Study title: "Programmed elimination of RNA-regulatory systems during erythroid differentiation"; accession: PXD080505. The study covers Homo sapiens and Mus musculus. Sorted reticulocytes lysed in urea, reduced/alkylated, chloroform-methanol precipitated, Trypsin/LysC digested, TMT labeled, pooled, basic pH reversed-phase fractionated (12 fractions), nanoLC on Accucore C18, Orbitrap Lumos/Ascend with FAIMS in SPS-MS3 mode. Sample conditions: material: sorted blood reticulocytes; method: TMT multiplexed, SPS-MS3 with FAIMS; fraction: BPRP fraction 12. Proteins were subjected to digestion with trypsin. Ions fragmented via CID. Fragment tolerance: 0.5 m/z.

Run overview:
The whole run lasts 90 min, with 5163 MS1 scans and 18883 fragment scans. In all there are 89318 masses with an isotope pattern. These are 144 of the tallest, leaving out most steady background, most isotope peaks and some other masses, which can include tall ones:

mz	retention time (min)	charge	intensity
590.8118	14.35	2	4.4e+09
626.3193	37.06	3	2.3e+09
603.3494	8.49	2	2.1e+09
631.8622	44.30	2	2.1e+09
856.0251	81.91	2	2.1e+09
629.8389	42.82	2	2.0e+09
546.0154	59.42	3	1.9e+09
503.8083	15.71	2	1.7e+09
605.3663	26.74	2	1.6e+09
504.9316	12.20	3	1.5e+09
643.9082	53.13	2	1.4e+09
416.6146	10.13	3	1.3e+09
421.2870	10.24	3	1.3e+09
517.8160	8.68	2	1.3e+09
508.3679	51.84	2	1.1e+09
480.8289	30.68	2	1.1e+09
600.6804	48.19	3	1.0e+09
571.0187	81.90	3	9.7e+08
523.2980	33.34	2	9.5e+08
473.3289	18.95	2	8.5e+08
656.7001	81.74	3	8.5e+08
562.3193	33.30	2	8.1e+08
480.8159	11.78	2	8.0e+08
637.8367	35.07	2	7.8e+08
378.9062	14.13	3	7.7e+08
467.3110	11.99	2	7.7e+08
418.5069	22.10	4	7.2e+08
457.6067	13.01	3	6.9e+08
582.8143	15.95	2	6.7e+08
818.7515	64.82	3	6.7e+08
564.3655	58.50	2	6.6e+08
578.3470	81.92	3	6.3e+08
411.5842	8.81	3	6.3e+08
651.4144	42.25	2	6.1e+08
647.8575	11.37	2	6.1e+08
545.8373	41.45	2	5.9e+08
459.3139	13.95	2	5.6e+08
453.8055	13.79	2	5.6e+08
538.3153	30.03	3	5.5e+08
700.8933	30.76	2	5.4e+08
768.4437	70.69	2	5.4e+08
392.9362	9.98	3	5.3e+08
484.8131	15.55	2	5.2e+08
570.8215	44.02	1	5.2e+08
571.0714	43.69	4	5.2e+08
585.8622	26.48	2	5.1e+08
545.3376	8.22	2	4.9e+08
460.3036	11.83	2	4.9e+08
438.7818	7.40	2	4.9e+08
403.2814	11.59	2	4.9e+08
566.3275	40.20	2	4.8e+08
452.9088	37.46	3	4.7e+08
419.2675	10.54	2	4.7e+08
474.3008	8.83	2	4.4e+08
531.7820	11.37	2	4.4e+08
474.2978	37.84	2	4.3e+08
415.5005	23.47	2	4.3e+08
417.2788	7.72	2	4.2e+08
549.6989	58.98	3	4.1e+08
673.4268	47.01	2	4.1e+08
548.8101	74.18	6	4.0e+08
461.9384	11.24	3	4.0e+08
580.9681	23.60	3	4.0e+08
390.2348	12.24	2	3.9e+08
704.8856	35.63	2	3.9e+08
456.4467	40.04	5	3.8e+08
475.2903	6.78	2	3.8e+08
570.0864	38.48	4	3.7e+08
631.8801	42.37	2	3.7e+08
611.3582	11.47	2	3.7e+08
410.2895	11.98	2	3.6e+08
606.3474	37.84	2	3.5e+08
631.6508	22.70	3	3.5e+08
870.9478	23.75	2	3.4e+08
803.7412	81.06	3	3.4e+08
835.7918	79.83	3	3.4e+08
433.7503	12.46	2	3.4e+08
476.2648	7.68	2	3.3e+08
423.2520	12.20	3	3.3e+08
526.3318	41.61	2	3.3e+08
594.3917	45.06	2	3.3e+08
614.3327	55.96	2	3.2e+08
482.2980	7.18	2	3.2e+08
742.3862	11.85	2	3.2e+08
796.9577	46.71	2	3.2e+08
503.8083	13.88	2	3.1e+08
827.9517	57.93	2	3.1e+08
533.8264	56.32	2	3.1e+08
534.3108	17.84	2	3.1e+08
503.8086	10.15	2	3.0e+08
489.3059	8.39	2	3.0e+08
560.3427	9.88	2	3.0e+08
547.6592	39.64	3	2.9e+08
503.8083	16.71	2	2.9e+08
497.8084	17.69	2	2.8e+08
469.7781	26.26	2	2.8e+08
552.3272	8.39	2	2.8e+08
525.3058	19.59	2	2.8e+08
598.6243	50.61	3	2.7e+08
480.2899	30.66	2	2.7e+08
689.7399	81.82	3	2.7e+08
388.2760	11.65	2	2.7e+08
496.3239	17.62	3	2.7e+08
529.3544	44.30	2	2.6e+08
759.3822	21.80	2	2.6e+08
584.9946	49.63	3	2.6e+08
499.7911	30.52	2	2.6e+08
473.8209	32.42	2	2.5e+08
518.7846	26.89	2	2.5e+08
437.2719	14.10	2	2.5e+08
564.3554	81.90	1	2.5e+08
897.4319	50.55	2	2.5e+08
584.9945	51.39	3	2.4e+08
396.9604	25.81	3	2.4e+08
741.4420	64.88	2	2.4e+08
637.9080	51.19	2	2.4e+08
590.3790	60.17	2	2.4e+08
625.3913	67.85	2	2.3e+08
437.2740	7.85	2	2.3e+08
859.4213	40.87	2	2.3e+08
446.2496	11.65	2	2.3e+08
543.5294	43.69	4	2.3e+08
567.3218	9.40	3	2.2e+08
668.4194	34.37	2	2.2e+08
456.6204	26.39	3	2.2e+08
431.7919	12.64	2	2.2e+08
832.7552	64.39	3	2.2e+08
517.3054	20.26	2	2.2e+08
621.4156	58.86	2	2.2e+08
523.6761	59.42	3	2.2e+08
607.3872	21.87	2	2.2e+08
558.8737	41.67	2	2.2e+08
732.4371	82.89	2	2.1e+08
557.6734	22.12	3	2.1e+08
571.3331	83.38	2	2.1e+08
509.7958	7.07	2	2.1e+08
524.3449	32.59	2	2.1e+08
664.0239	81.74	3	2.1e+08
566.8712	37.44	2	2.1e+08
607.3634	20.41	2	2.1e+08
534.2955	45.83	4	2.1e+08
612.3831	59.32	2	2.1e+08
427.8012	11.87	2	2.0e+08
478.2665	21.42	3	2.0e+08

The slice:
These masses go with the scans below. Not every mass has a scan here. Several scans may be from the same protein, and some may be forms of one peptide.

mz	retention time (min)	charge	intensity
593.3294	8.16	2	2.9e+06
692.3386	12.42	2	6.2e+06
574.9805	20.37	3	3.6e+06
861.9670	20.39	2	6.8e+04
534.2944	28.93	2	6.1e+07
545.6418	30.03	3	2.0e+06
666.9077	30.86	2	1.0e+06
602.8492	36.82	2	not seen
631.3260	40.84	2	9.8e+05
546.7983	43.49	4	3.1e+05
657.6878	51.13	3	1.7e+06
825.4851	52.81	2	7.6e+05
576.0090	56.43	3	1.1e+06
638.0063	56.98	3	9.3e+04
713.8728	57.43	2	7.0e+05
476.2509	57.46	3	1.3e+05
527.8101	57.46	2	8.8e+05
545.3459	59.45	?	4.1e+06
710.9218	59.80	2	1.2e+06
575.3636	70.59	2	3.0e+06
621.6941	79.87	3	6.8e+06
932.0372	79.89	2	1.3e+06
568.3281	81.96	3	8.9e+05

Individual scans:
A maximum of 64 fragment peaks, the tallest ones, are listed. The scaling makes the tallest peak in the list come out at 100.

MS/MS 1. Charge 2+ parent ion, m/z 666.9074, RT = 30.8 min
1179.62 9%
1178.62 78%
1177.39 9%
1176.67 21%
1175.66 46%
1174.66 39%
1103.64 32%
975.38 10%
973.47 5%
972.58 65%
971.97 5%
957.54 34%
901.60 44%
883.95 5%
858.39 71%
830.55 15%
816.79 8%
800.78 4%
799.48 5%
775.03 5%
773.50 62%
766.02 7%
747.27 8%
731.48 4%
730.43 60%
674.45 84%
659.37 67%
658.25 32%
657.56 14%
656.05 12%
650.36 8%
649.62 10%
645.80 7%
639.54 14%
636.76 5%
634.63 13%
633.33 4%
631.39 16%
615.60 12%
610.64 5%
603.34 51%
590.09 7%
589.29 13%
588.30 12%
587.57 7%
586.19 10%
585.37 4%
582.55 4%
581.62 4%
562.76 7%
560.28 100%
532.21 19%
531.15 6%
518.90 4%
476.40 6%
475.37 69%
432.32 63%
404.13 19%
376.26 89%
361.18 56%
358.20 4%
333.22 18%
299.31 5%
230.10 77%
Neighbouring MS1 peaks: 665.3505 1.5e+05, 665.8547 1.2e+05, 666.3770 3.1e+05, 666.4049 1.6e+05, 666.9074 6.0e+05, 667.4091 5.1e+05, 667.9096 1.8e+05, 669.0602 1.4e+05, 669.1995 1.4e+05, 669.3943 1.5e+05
Top hit: [TMT6plex]-MAQVAQVK[TMT6plex]
Reliability: 99%
From: Transmembrane 7 superfamily member 3 (Tm7sf3, Q9CRG1)
Ion assignments: {"b3": 560.28, "y1": 376.26, "y4": 674.45, "b6": 858.39, "y2": 475.37, "b4": 659.37, "y7": 972.58, "b2": 432.32, "y5": 773.50, "b5": 730.43, "b1": 361.18, "y3": 603.34, "y6": 901.60, "b7": 957.54, "p-H2O^2": 658.25, "a3": 532.21, "a2": 404.13, "a1": 333.22, "a4": 631.39, "y2+i": 476.40, "y7+i": 973.47, "y1-H2O": 358.20, "b5+i": 731.48, "y3-H2O": 585.37}

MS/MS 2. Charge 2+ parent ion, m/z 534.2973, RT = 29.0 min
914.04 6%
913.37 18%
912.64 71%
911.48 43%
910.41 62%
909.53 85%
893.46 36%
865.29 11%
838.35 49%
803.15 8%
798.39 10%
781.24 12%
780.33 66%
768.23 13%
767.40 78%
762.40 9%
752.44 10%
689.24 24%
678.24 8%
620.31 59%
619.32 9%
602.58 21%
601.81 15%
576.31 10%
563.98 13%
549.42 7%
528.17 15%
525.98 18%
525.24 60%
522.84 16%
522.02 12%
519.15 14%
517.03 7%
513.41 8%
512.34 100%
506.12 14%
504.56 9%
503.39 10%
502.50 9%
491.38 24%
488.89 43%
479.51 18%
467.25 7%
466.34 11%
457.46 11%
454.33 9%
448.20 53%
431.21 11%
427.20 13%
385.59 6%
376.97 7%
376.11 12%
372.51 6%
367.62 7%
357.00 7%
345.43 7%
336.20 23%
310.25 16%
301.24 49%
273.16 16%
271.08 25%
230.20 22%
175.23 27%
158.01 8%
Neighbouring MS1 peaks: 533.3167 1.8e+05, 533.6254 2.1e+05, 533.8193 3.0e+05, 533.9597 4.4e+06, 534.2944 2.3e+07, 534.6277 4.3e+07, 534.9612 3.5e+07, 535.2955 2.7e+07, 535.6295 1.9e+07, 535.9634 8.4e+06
Top hit: [TMT6plex]-AFATC[Carbamidomethyl]LR
Reliability: 98%
From: Centrosomal protein of 76 kDa (Cep76, Q0VEJ0)
Ion assignments: {"y6": 767.40, "b5": 780.33, "p-H2O^2": 525.24, "y5": 620.31, "y3": 448.20, "b1": 301.24, "b6": 893.46, "y1": 175.23, "a3": 491.38, "a1": 273.16, "b3": 519.15, "y6+i": 768.23, "b5+i": 781.24, "y3-NH3 or b2-NH3": 431.21, "b5-H2O": 762.40, "y4": 549.42}

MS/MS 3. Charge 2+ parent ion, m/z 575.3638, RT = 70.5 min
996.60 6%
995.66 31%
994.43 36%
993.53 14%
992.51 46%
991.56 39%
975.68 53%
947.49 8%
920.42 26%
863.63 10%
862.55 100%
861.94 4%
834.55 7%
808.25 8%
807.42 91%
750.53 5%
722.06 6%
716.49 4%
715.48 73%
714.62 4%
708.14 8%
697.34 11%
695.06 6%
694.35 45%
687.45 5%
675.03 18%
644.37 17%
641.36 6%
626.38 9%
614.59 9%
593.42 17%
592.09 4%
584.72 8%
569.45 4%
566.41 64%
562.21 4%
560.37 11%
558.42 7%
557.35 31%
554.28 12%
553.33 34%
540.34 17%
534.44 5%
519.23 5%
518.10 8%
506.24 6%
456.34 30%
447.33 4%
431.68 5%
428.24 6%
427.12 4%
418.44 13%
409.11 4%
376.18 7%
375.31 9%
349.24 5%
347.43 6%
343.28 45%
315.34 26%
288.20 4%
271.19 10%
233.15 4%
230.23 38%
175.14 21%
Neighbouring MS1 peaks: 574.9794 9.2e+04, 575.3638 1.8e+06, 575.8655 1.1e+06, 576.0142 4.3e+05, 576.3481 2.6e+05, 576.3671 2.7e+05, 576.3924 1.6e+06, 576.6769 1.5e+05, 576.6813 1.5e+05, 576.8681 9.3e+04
Top hit: [TMT6plex]-LLTSAFIR
Reliability: 99%
From: Ubiquitin thioesterase OTUB2 (Otub2, Q9CQX0)
Ion assignments: {"b6": 862.55, "y7": 807.42, "b5": 715.48, "p-H2O^2": 566.41, "b7": 975.68, "y6": 694.35, "b1": 343.28, "b3": 557.35, "b2": 456.34, "a1": 315.34, "y1": 175.14, "y5": 593.42, "b4": 644.37, "b5-H2O": 697.34, "b6+i": 863.63, "y2-NH3": 271.19, "b4-H2O": 626.38, "y7+i": 808.25, "a6": 834.55, "b3+i": 558.42, "a2": 428.24, "y4": 506.24, "a5": 687.45, "b5+i": 716.49, "y2": 288.20}

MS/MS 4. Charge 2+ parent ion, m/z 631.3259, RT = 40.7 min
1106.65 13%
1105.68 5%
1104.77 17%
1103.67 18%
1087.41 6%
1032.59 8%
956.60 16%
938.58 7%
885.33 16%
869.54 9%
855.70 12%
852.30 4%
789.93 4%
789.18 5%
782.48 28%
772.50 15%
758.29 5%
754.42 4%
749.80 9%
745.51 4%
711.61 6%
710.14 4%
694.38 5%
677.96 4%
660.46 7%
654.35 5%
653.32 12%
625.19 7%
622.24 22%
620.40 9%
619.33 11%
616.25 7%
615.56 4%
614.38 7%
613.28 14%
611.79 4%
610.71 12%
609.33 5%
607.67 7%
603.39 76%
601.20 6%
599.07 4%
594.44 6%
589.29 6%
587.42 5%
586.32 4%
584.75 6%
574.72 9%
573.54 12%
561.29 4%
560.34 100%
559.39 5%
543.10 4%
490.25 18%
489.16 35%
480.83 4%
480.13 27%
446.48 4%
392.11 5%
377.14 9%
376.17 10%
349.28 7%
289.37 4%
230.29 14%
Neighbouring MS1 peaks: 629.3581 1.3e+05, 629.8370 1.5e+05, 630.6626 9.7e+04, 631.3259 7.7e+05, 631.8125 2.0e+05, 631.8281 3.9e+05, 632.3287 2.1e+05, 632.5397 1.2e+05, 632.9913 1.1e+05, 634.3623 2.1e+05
Top hit: [TMT6plex]-FLYESSMR
Reliability: 99%
From: Condensin-2 complex subunit G2 (Ncapg2, Q6DFV1)
Ion assignments: {"b4": 782.48, "y4": 480.13, "p-H2O^2": 622.24, "b2": 490.25, "y7": 885.33, "b3": 653.32, "y3-NH3": 376.17, "b1": 377.14, "b5": 869.54, "a1": 349.28, "b7": 1087.41, "y5": 609.33, "b3+i": 654.35}

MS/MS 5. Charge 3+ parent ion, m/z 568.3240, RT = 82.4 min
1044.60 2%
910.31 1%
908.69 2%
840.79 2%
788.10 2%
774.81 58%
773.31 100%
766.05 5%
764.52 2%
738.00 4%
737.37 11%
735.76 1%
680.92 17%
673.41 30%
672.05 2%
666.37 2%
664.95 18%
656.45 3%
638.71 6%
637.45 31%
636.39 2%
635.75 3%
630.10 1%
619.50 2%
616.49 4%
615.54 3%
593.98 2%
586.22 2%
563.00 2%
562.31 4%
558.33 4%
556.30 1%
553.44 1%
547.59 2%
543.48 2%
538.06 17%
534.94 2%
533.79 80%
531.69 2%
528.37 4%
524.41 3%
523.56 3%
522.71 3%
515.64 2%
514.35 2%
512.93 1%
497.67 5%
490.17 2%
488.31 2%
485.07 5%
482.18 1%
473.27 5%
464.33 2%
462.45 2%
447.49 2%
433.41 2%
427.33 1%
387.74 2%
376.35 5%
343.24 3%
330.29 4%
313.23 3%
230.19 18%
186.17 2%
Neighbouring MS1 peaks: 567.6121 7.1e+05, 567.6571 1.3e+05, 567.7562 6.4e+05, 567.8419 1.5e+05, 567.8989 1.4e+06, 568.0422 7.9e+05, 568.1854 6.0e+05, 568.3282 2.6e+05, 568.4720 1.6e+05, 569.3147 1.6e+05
Top hit: no peptide assigned

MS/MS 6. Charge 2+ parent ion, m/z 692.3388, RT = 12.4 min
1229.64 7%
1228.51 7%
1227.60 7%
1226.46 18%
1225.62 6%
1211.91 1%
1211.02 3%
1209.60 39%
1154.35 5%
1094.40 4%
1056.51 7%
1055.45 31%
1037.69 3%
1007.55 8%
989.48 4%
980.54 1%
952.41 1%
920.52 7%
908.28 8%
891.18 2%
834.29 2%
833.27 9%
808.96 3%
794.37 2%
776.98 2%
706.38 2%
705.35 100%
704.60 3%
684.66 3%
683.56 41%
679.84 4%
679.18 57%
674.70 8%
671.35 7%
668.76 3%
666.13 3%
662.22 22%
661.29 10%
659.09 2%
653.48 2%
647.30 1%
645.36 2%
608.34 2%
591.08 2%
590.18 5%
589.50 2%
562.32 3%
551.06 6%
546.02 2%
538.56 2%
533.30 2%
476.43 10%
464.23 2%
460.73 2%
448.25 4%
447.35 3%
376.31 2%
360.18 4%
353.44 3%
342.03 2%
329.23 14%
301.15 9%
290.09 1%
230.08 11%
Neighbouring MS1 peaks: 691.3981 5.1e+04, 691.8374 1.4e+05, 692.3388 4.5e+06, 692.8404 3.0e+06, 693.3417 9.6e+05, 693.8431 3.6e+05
Top hit: [TMT6plex]-VFNDQSSSDR
Reliability: 99%
From: Ubiquitin thioesterase OTUB2 (Otub2, Q9CQX0)
Ion assignments: {"b4": 705.35, "y6": 679.18, "p-H2O^2": 683.56, "b9": 1209.60, "y9": 1055.45, "y6-NH3": 662.22, "b1": 329.23, "y6-H2O": 661.29, "b2": 476.43, "a1": 301.15, "b5": 833.27, "y8": 908.28, "b7": 1007.55, "b6": 920.52, "y9+i": 1056.51, "b3": 590.18, "b7-H2O": 989.48, "b8": 1094.40, "a2": 448.25, "y3-NH3": 360.18, "a3": 562.32, "y5-H2O": 533.30, "b4+i": 706.38, "y4": 464.23, "b3+i": 591.08, "b5+i": 834.29, "y2": 290.09}

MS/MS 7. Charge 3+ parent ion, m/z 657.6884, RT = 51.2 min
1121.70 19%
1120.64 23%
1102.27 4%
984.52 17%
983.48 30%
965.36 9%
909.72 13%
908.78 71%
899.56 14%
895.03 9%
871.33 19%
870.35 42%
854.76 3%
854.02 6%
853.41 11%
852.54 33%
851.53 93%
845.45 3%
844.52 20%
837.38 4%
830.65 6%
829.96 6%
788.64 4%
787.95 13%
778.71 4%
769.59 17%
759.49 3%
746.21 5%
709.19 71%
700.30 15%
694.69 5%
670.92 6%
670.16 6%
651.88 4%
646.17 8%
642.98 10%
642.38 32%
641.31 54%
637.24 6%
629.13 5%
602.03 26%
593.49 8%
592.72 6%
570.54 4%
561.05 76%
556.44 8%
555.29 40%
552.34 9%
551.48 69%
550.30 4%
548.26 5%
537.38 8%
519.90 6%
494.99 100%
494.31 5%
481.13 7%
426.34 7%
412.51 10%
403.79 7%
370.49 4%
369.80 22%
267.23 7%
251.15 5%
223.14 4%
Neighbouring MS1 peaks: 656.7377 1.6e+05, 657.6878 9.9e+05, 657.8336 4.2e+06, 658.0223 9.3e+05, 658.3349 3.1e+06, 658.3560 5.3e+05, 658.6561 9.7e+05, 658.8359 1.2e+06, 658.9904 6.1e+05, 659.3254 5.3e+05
Top hit: [TMT6plex]-EAPNPIHLTVDTGLQH
Reliability: 99%
From: Eukaryotic translation initiation factor 3 subunit F (Eif3f, Q9DCH4)
Ion assignments: {"b7^2": 494.99, "b6": 851.53, "y10^2": 561.05, "b15^2": 908.78, "b11^2": 709.19, "b8^2": 551.48, "b4": 641.31, "y8": 870.35, "y5": 555.29, "b6+i": 852.54, "y9": 983.48, "b9^2": 602.03, "y10": 1120.64, "b5^2": 369.80, "b14^2": 844.52, "y10+i": 1121.70, "y8+i": 871.33, "y9+i": 984.52, "b11-H2O^2 or b11-NH3^2": 700.30, "b15-H2O^2": 899.56, "b13^2": 787.95, "y5-H2O": 537.38, "y5+i": 556.44, "b12^2": 759.49}

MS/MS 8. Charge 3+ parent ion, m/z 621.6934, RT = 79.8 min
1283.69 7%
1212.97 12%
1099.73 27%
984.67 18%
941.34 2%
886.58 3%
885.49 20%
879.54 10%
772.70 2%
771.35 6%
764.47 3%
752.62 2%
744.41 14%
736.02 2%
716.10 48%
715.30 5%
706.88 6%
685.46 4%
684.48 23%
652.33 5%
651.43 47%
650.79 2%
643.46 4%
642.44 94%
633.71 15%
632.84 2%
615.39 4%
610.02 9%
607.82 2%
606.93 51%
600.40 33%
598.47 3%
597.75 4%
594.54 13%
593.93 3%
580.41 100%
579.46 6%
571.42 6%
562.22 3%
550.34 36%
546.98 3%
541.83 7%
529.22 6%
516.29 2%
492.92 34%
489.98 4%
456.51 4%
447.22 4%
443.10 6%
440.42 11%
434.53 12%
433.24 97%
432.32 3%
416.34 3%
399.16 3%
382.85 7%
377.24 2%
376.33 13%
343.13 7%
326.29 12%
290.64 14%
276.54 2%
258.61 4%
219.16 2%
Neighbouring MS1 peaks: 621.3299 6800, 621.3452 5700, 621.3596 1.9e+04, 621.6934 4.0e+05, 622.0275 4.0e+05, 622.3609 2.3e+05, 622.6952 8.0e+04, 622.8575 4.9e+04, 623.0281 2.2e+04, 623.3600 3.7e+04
Top hit: [TMT6plex]-ILDISNVDLAM[Oxidation]GK[TMT6plex]
Reliability: 99%
From: Mitochondrial import inner membrane translocase subunit TIM44 (Timm44, O35857)
Ion assignments: {"y3": 580.41, "y2": 433.24, "b10^2": 642.44, "b9^2": 606.93, "b11^2": 716.10, "y4": 651.43, "b8^2": 550.34, "b7^2": 492.92, "b8": 1099.73, "b4": 684.48, "b6": 885.49, "b7": 984.67, "b10-H2O^2": 633.71, "y3^2": 290.64, "b12^2": 744.41, "y1": 376.33, "y4^2": 326.29, "b6-H2O^2": 434.53, "y6^2": 440.42, "y6": 879.54, "y5^2": 382.85, "b10": 1283.69, "b3": 571.42, "y4+i": 652.33, "y7^2": 489.98, "b4+i": 685.46, "b2": 456.51, "y5": 764.47, "y8^2": 546.98, "b6+i": 886.58, "y2-NH3": 416.34, "y1+i": 377.24}

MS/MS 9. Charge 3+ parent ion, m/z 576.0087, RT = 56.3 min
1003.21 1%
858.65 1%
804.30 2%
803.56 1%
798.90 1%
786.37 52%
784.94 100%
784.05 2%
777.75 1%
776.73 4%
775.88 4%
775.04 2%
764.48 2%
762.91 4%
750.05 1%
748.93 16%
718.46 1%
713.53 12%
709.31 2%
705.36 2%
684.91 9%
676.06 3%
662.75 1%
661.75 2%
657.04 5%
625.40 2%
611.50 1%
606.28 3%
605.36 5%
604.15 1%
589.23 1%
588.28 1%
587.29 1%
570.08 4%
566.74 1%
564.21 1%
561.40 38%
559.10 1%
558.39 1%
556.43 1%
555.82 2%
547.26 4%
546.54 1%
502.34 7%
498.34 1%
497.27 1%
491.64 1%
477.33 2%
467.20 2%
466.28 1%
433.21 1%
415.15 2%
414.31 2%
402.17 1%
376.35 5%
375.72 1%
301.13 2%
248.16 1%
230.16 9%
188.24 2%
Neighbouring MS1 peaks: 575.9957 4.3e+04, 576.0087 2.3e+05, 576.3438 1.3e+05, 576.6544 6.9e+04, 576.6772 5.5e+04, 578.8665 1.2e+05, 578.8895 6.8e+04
Top hit: [TMT6plex]-ALTTQLIEQTK[TMT6plex] plus a sodium ion in place of a proton (+21.982 Da), site not determined
Reliability: 40%
From: Thimet oligopeptidase (Thop1, Q8C1A5), if the peptide is right
Ion assignments: {"b8^2": 561.40, "y10^2": 713.53, "y2-H2O^2": 230.16, "y3": 605.36, "y9^2": 657.04, "y1": 376.35, "p-H2O^3": 570.08, "b10^2": 676.06, "y2": 477.33, "y7^2": 555.82, "b1": 301.13}

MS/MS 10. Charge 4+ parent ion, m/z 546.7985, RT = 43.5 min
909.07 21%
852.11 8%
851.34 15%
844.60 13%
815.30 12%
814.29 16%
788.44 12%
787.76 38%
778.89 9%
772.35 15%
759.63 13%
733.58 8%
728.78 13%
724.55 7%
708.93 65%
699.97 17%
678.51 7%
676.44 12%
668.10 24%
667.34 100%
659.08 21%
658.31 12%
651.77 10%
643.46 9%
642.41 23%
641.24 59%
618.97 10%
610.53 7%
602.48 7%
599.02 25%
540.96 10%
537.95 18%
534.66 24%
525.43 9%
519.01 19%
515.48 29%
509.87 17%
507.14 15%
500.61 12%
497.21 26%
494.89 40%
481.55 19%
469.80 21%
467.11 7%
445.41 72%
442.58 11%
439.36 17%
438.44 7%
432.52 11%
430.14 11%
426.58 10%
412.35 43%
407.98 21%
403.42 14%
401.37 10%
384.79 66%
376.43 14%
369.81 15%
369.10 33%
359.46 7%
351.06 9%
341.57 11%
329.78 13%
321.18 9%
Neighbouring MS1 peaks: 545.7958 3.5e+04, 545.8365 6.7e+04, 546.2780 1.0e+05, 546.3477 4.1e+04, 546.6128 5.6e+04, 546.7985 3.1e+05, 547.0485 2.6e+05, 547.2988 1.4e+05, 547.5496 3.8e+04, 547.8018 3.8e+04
Relative to scan 7, the neutral mass is about 213.12 Da heavier. Recurring here: scan 7's b4, b6, b7^2, b11^2, b12^2, b13^2 and b14^2.
Top hit: [TMT6plex]-EAPNPIHLTVDTGLQHGR
Reliability: 99%
From: Eukaryotic translation initiation factor 3 subunit F (Eif3f, Q9DCH4)
Ion assignments: {"y6": 667.34, "y12^3": 445.41, "y7^2": 384.79, "b11^2": 708.93, "b4": 641.24, "b7^2": 494.89, "b13^2": 787.76, "y3": 369.10, "y4": 497.21, "y11^2": 599.02, "b4+i": 642.41, "y14^2": 772.35, "b6": 851.34, "b12^2": 759.63, "b14^2": 844.60, "b2": 430.14, "y5": 610.53}

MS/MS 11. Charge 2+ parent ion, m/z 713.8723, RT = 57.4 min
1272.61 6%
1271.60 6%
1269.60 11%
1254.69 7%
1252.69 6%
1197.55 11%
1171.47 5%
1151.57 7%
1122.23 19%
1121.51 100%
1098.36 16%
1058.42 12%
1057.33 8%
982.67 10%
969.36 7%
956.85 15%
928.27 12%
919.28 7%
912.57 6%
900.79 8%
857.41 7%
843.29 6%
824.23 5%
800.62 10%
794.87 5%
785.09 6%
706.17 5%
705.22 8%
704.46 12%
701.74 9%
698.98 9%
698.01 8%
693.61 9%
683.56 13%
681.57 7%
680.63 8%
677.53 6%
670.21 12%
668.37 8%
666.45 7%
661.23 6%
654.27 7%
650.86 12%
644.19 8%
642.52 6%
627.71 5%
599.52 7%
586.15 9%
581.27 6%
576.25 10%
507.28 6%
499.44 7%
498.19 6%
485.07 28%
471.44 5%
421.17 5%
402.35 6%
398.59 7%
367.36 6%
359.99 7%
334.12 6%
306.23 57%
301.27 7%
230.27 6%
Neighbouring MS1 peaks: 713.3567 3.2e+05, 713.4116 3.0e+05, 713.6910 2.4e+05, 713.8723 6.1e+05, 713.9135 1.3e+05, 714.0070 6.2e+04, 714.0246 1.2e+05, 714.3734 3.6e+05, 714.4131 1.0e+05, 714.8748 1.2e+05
Top hit: [TMT6plex]-VGLAIC[Carbamidomethyl]YDMR
Reliability: 99%
From: Deaminated glutathione amidase (Nit1, Q8VDK1)
Ion assignments: {"b8": 1121.51, "y2": 306.23, "y9": 1098.36, "b5": 683.56, "y7": 928.27, "b3": 499.44, "a1": 301.27, "y6": 857.41, "b6": 843.29, "b9": 1252.69, "y3": 421.17, "a3": 471.44}

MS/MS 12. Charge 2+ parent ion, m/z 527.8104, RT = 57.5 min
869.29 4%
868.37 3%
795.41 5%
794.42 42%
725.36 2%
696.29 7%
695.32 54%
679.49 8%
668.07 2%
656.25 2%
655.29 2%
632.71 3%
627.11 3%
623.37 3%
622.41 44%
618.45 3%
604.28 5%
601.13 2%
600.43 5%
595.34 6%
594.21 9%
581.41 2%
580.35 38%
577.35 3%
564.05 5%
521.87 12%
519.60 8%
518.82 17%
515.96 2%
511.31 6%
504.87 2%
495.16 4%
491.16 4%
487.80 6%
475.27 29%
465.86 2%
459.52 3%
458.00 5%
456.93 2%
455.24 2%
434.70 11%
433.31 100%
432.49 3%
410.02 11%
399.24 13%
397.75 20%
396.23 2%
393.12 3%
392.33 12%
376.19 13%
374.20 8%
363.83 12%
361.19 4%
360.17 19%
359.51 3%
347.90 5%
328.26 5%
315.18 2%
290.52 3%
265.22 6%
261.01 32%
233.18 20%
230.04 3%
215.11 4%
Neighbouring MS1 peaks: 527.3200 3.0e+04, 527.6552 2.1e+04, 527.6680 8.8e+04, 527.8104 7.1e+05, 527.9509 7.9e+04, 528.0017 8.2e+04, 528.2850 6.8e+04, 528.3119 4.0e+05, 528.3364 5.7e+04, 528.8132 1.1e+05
Top hit: no confident match

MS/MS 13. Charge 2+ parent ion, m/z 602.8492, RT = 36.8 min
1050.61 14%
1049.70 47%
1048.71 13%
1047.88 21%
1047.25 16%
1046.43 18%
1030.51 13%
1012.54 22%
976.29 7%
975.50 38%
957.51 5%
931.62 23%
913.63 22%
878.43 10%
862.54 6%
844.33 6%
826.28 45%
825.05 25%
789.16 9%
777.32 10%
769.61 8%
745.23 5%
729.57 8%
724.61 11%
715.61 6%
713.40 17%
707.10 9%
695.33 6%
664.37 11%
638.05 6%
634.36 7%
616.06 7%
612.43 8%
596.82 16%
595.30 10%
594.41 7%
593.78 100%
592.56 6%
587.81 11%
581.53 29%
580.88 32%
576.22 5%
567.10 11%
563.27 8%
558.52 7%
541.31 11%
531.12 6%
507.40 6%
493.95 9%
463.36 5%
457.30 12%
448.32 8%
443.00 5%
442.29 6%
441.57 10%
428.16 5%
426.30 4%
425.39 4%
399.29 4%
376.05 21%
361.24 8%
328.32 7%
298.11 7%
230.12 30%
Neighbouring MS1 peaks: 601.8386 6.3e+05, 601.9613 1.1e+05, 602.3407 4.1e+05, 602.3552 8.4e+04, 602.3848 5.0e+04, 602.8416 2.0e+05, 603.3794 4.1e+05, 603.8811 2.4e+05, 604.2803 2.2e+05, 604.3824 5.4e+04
Top hit: [TMT6plex]-PTLATMSVR
Reliability: 99%
From: Nischarin (Nisch, Q80TM9)
Ion assignments: {"p-H2O^2": 593.78, "b7": 931.62, "b7-H2O": 913.63, "b8-H2O": 1012.54, "b5": 713.40, "b8": 1030.51, "y6": 664.37, "b3": 541.31, "y7": 777.32, "y8": 878.43, "y3": 361.24, "b4": 612.43, "b5-H2O": 695.33, "b6": 844.33, "y5-NH3": 576.22, "b2": 428.16}

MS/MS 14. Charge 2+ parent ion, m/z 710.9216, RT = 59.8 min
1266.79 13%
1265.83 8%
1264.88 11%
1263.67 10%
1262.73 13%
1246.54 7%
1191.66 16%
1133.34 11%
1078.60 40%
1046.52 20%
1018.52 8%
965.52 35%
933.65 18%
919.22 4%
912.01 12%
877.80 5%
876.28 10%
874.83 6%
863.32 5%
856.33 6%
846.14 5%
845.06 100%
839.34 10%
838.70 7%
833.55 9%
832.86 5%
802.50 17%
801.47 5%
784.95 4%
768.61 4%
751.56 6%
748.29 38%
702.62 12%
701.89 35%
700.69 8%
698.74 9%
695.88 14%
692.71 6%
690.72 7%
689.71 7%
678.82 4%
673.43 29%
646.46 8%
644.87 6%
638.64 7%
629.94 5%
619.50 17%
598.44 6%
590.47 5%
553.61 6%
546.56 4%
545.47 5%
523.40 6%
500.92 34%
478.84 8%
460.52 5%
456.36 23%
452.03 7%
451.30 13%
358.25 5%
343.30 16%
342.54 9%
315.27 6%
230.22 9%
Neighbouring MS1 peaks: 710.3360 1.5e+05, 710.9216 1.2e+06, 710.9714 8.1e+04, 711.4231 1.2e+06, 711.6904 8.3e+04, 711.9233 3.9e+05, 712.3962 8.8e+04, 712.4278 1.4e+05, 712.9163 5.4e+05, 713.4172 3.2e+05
Top hit: [TMT6plex]-LLYEQGISLR
Reliability: 99%
From: Equilibrative nucleobase transporter 1 (Slc43a3, A2AVZ9)
Ion assignments: {"y9": 1078.60, "b4": 748.29, "p-H2O^2": 701.89, "y8": 965.52, "y6": 673.43, "b2": 456.36, "b7": 1046.52, "b6": 933.65, "y7": 802.50, "b3": 619.50, "b1": 343.30, "b5": 876.28, "b9": 1246.54, "a1": 315.27, "y3-NH3": 358.25, "y5": 545.47}

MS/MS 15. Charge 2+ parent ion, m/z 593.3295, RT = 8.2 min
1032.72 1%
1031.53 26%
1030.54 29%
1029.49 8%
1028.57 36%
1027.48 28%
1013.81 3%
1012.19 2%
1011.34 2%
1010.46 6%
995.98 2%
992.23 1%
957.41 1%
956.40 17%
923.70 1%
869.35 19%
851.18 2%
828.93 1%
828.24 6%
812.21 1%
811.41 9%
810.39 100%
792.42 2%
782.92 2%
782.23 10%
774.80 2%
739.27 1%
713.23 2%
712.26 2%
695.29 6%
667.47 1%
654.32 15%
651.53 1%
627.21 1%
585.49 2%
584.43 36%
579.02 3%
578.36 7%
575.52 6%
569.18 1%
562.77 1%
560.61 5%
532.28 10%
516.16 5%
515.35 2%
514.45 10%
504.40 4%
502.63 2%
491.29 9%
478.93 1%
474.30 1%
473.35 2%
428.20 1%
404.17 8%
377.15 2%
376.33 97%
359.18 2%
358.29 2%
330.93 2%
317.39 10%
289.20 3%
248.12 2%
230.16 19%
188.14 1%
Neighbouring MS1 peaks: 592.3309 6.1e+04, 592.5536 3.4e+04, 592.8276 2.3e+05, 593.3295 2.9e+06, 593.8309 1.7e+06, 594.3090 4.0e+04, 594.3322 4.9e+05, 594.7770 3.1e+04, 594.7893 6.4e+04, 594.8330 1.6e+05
Top hit: [TMT6plex]-SGSAYDK[TMT6plex]
Reliability: 85%
Competing matches: [TMT6plex]-GSGTYDK[TMT6plex] [10%]
The fragments do not clearly separate these candidates.
From: Ras-related GTP-binding protein C (Rragc, Q99K70)
Ion assignments (best match): {"b6": 810.39, "y1": 376.33, "p-H2O^2": 584.43, "y6": 869.35, "y3": 654.32, "b1": 317.39, "b4": 532.28, "b6+i": 811.41, "y2": 491.29, "b5": 695.29, "a1": 289.20, "y1+i": 377.15, "y1-NH3": 359.18}

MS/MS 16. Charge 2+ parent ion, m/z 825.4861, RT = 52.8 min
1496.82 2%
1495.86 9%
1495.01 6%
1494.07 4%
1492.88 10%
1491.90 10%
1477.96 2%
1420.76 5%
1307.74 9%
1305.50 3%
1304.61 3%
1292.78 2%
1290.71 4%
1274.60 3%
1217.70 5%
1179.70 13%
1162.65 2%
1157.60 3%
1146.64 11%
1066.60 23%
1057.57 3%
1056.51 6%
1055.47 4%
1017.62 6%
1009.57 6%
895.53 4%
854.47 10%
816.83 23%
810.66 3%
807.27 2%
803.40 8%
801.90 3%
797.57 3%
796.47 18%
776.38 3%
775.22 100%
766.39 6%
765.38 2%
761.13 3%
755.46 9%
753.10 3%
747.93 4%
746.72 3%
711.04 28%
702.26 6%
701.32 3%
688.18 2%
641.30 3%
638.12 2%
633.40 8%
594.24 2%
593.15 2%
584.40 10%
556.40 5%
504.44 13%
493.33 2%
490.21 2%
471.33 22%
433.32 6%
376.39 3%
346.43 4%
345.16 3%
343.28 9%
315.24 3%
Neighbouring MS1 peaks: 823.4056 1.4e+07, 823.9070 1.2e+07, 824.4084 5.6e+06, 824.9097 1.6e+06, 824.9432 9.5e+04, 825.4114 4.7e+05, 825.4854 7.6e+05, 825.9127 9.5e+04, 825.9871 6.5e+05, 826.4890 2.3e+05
Top hit: [TMT6plex]-LQIGNVYEAGK[TMT6plex]
Reliability: 65%
Competing matches: [TMT6plex]-LQLGNVYEAGK[TMT6plex] [30%]
The sequence fits with Ile and with Leu.
From: HAUS augmin-like complex, subunit 6 (Haus6, Q6NV99)
Ion assignments (best match): {"y8": 1066.60, "p-H2O^2": 816.83, "b2": 471.33, "y5": 796.47, "y9": 1179.70, "y3": 504.44, "b8": 1146.64, "b3": 584.40, "b6": 854.47, "b5": 755.46, "b1": 343.28, "y10": 1307.74, "y4": 633.40, "b7": 1017.62, "y7": 1009.57, "y2": 433.32, "a3": 556.40, "b9": 1217.70, "y10-NH3": 1290.71, "y6": 895.53, "y5+i": 797.57, "a1": 315.24, "b4": 641.30, "y1": 376.39, "b10": 1274.60, "y9-NH3": 1162.65}

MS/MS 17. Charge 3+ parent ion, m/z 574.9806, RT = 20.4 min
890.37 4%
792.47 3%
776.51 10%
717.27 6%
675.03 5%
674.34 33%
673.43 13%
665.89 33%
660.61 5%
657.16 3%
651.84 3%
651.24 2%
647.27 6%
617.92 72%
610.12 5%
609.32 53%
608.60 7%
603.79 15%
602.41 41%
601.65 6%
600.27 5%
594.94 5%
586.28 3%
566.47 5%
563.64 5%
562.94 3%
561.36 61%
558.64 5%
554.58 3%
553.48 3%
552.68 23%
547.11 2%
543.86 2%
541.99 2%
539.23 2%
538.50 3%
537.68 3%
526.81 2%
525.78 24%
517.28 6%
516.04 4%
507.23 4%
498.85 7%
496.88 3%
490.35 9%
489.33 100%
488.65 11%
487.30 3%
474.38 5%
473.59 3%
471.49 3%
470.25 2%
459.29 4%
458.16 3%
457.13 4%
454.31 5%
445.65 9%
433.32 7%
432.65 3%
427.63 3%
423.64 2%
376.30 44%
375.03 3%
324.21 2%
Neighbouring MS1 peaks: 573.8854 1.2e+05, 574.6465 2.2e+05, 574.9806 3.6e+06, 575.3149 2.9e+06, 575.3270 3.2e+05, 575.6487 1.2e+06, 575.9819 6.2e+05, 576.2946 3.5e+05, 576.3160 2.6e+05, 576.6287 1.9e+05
Top hit: C[Carbamidomethyl]K[TMT6plex]EENC[Carbamidomethyl]AILK[TMT6plex]
Reliability: 99%
From: Thimet oligopeptidase (Thop1, Q8C1A5)
Ion assignments: {"y2": 489.33, "b8^2": 617.92, "b7^2": 561.36, "y1": 376.30, "y3": 602.41, "b9^2": 674.34, "b6^2": 525.78, "b7-NH3^2 or b7-H2O^2": 552.68, "y8^2": 603.79, "y4": 673.43, "b4": 776.51, "b5^2": 445.65, "y2+i": 490.35, "b3": 647.27, "y6^2": 474.38, "b5": 890.37}

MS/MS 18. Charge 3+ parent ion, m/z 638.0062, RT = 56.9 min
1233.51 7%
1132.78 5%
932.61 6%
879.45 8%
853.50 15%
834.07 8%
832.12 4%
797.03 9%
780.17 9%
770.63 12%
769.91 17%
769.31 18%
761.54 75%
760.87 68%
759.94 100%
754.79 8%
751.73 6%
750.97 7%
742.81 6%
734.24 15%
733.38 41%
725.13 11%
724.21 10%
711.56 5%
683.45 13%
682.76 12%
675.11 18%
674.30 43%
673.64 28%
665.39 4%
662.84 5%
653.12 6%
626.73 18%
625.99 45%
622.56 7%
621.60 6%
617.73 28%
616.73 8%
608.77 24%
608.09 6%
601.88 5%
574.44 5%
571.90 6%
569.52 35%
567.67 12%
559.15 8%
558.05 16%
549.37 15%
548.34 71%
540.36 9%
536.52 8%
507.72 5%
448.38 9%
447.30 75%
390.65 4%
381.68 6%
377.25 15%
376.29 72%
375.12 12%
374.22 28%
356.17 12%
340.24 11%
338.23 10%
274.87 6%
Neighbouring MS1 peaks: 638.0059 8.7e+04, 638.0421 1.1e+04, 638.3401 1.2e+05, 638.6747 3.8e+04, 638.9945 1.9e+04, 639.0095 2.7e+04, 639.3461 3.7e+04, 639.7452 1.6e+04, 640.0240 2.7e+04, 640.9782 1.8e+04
Top hit: STGGAPTFNVTVTMTAK[TMT6plex]
Reliability: 99%
From: Profilin-1 (Pfn1, P62962)
Ion assignments: {"b16-H2O^2": 759.94, "y2": 447.30, "y1": 376.29, "y3": 548.34, "b15^2": 733.38, "b5": 374.22, "b13^2": 617.73, "b16^2": 769.31, "y12^2": 769.91, "b12-H2O^2": 558.05, "y15-H2O^2": 853.50, "y3+i": 549.37, "y1+i": 377.25, "b5-H2O": 356.17, "b14^2": 682.76, "y4^2": 340.24, "y8^2": 540.36, "y2+i": 448.38, "y6": 879.45, "y14^2": 834.07, "b13": 1233.51, "b10": 932.61, "y3^2": 274.87, "b12": 1132.78, "y5^2": 390.65}

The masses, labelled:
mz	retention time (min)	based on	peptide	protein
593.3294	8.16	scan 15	[TMT6plex]-SGSAYDK[TMT6plex]	Rragc
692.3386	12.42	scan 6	[TMT6plex]-VFNDQSSSDR	Otub2
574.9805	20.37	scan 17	C[Carbamidomethyl]K[TMT6plex]EENC[Carbamidomethyl]AILK[TMT6plex]	Thop1
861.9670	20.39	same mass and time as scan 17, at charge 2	C[Carbamidomethyl]K[TMT6plex]EENC[Carbamidomethyl]AILK[TMT6plex]	Thop1
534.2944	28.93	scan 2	[TMT6plex]-AFATC[Carbamidomethyl]LR	Cep76
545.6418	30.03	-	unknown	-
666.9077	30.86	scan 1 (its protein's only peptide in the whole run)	[TMT6plex]-MAQVAQVK[TMT6plex]	Tm7sf3 (rests on one peptide)
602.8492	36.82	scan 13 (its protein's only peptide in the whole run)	[TMT6plex]-PTLATMSVR	Nisch (rests on one peptide)
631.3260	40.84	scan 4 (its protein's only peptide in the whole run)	[TMT6plex]-FLYESSMR	Ncapg2 (rests on one peptide)
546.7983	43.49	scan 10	[TMT6plex]-EAPNPIHLTVDTGLQHGR	Eif3f
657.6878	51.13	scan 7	[TMT6plex]-EAPNPIHLTVDTGLQH	Eif3f
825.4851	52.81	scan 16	[TMT6plex]-LQIGNVYEAGK[TMT6plex] (I or L uncertain)	Haus6
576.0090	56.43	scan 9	[TMT6plex]-ALTTQLIEQTK[TMT6plex] + a sodium ion in place of a proton (+21.982 Da) (site open) (only a guess)	Thop1, if the peptide is right
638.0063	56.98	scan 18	STGGAPTFNVTVTMTAK[TMT6plex]	Pfn1
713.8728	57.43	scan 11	[TMT6plex]-VGLAIC[Carbamidomethyl]YDMR	Nit1
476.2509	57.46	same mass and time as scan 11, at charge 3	[TMT6plex]-VGLAIC[Carbamidomethyl]YDMR	Nit1
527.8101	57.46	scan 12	unknown	-
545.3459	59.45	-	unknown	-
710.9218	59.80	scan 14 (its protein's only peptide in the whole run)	[TMT6plex]-LLYEQGISLR	Slc43a3 (rests on one peptide)
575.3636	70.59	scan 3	[TMT6plex]-LLTSAFIR	Otub2
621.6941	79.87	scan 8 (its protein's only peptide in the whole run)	[TMT6plex]-ILDISNVDLAM[Oxidation]GK[TMT6plex]	Timm44 (rests on one peptide)
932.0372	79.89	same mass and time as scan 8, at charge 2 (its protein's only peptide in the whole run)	[TMT6plex]-ILDISNVDLAM[Oxidation]GK[TMT6plex]	Timm44 (rests on one peptide)
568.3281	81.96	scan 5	unknown	-

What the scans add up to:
- Scans 3 and 6: 2 peptides of Ubiquitin thioesterase OTUB2 (Otub2, Q9CQX0). These scans cover residues 121-130 and 137-144 of its 234 residues.
- Scans 7 and 10: 2 peptides of Eukaryotic translation initiation factor 3 subunit F (Eif3f, Q9DCH4). These scans cover residues 197-214 of its 361 residues.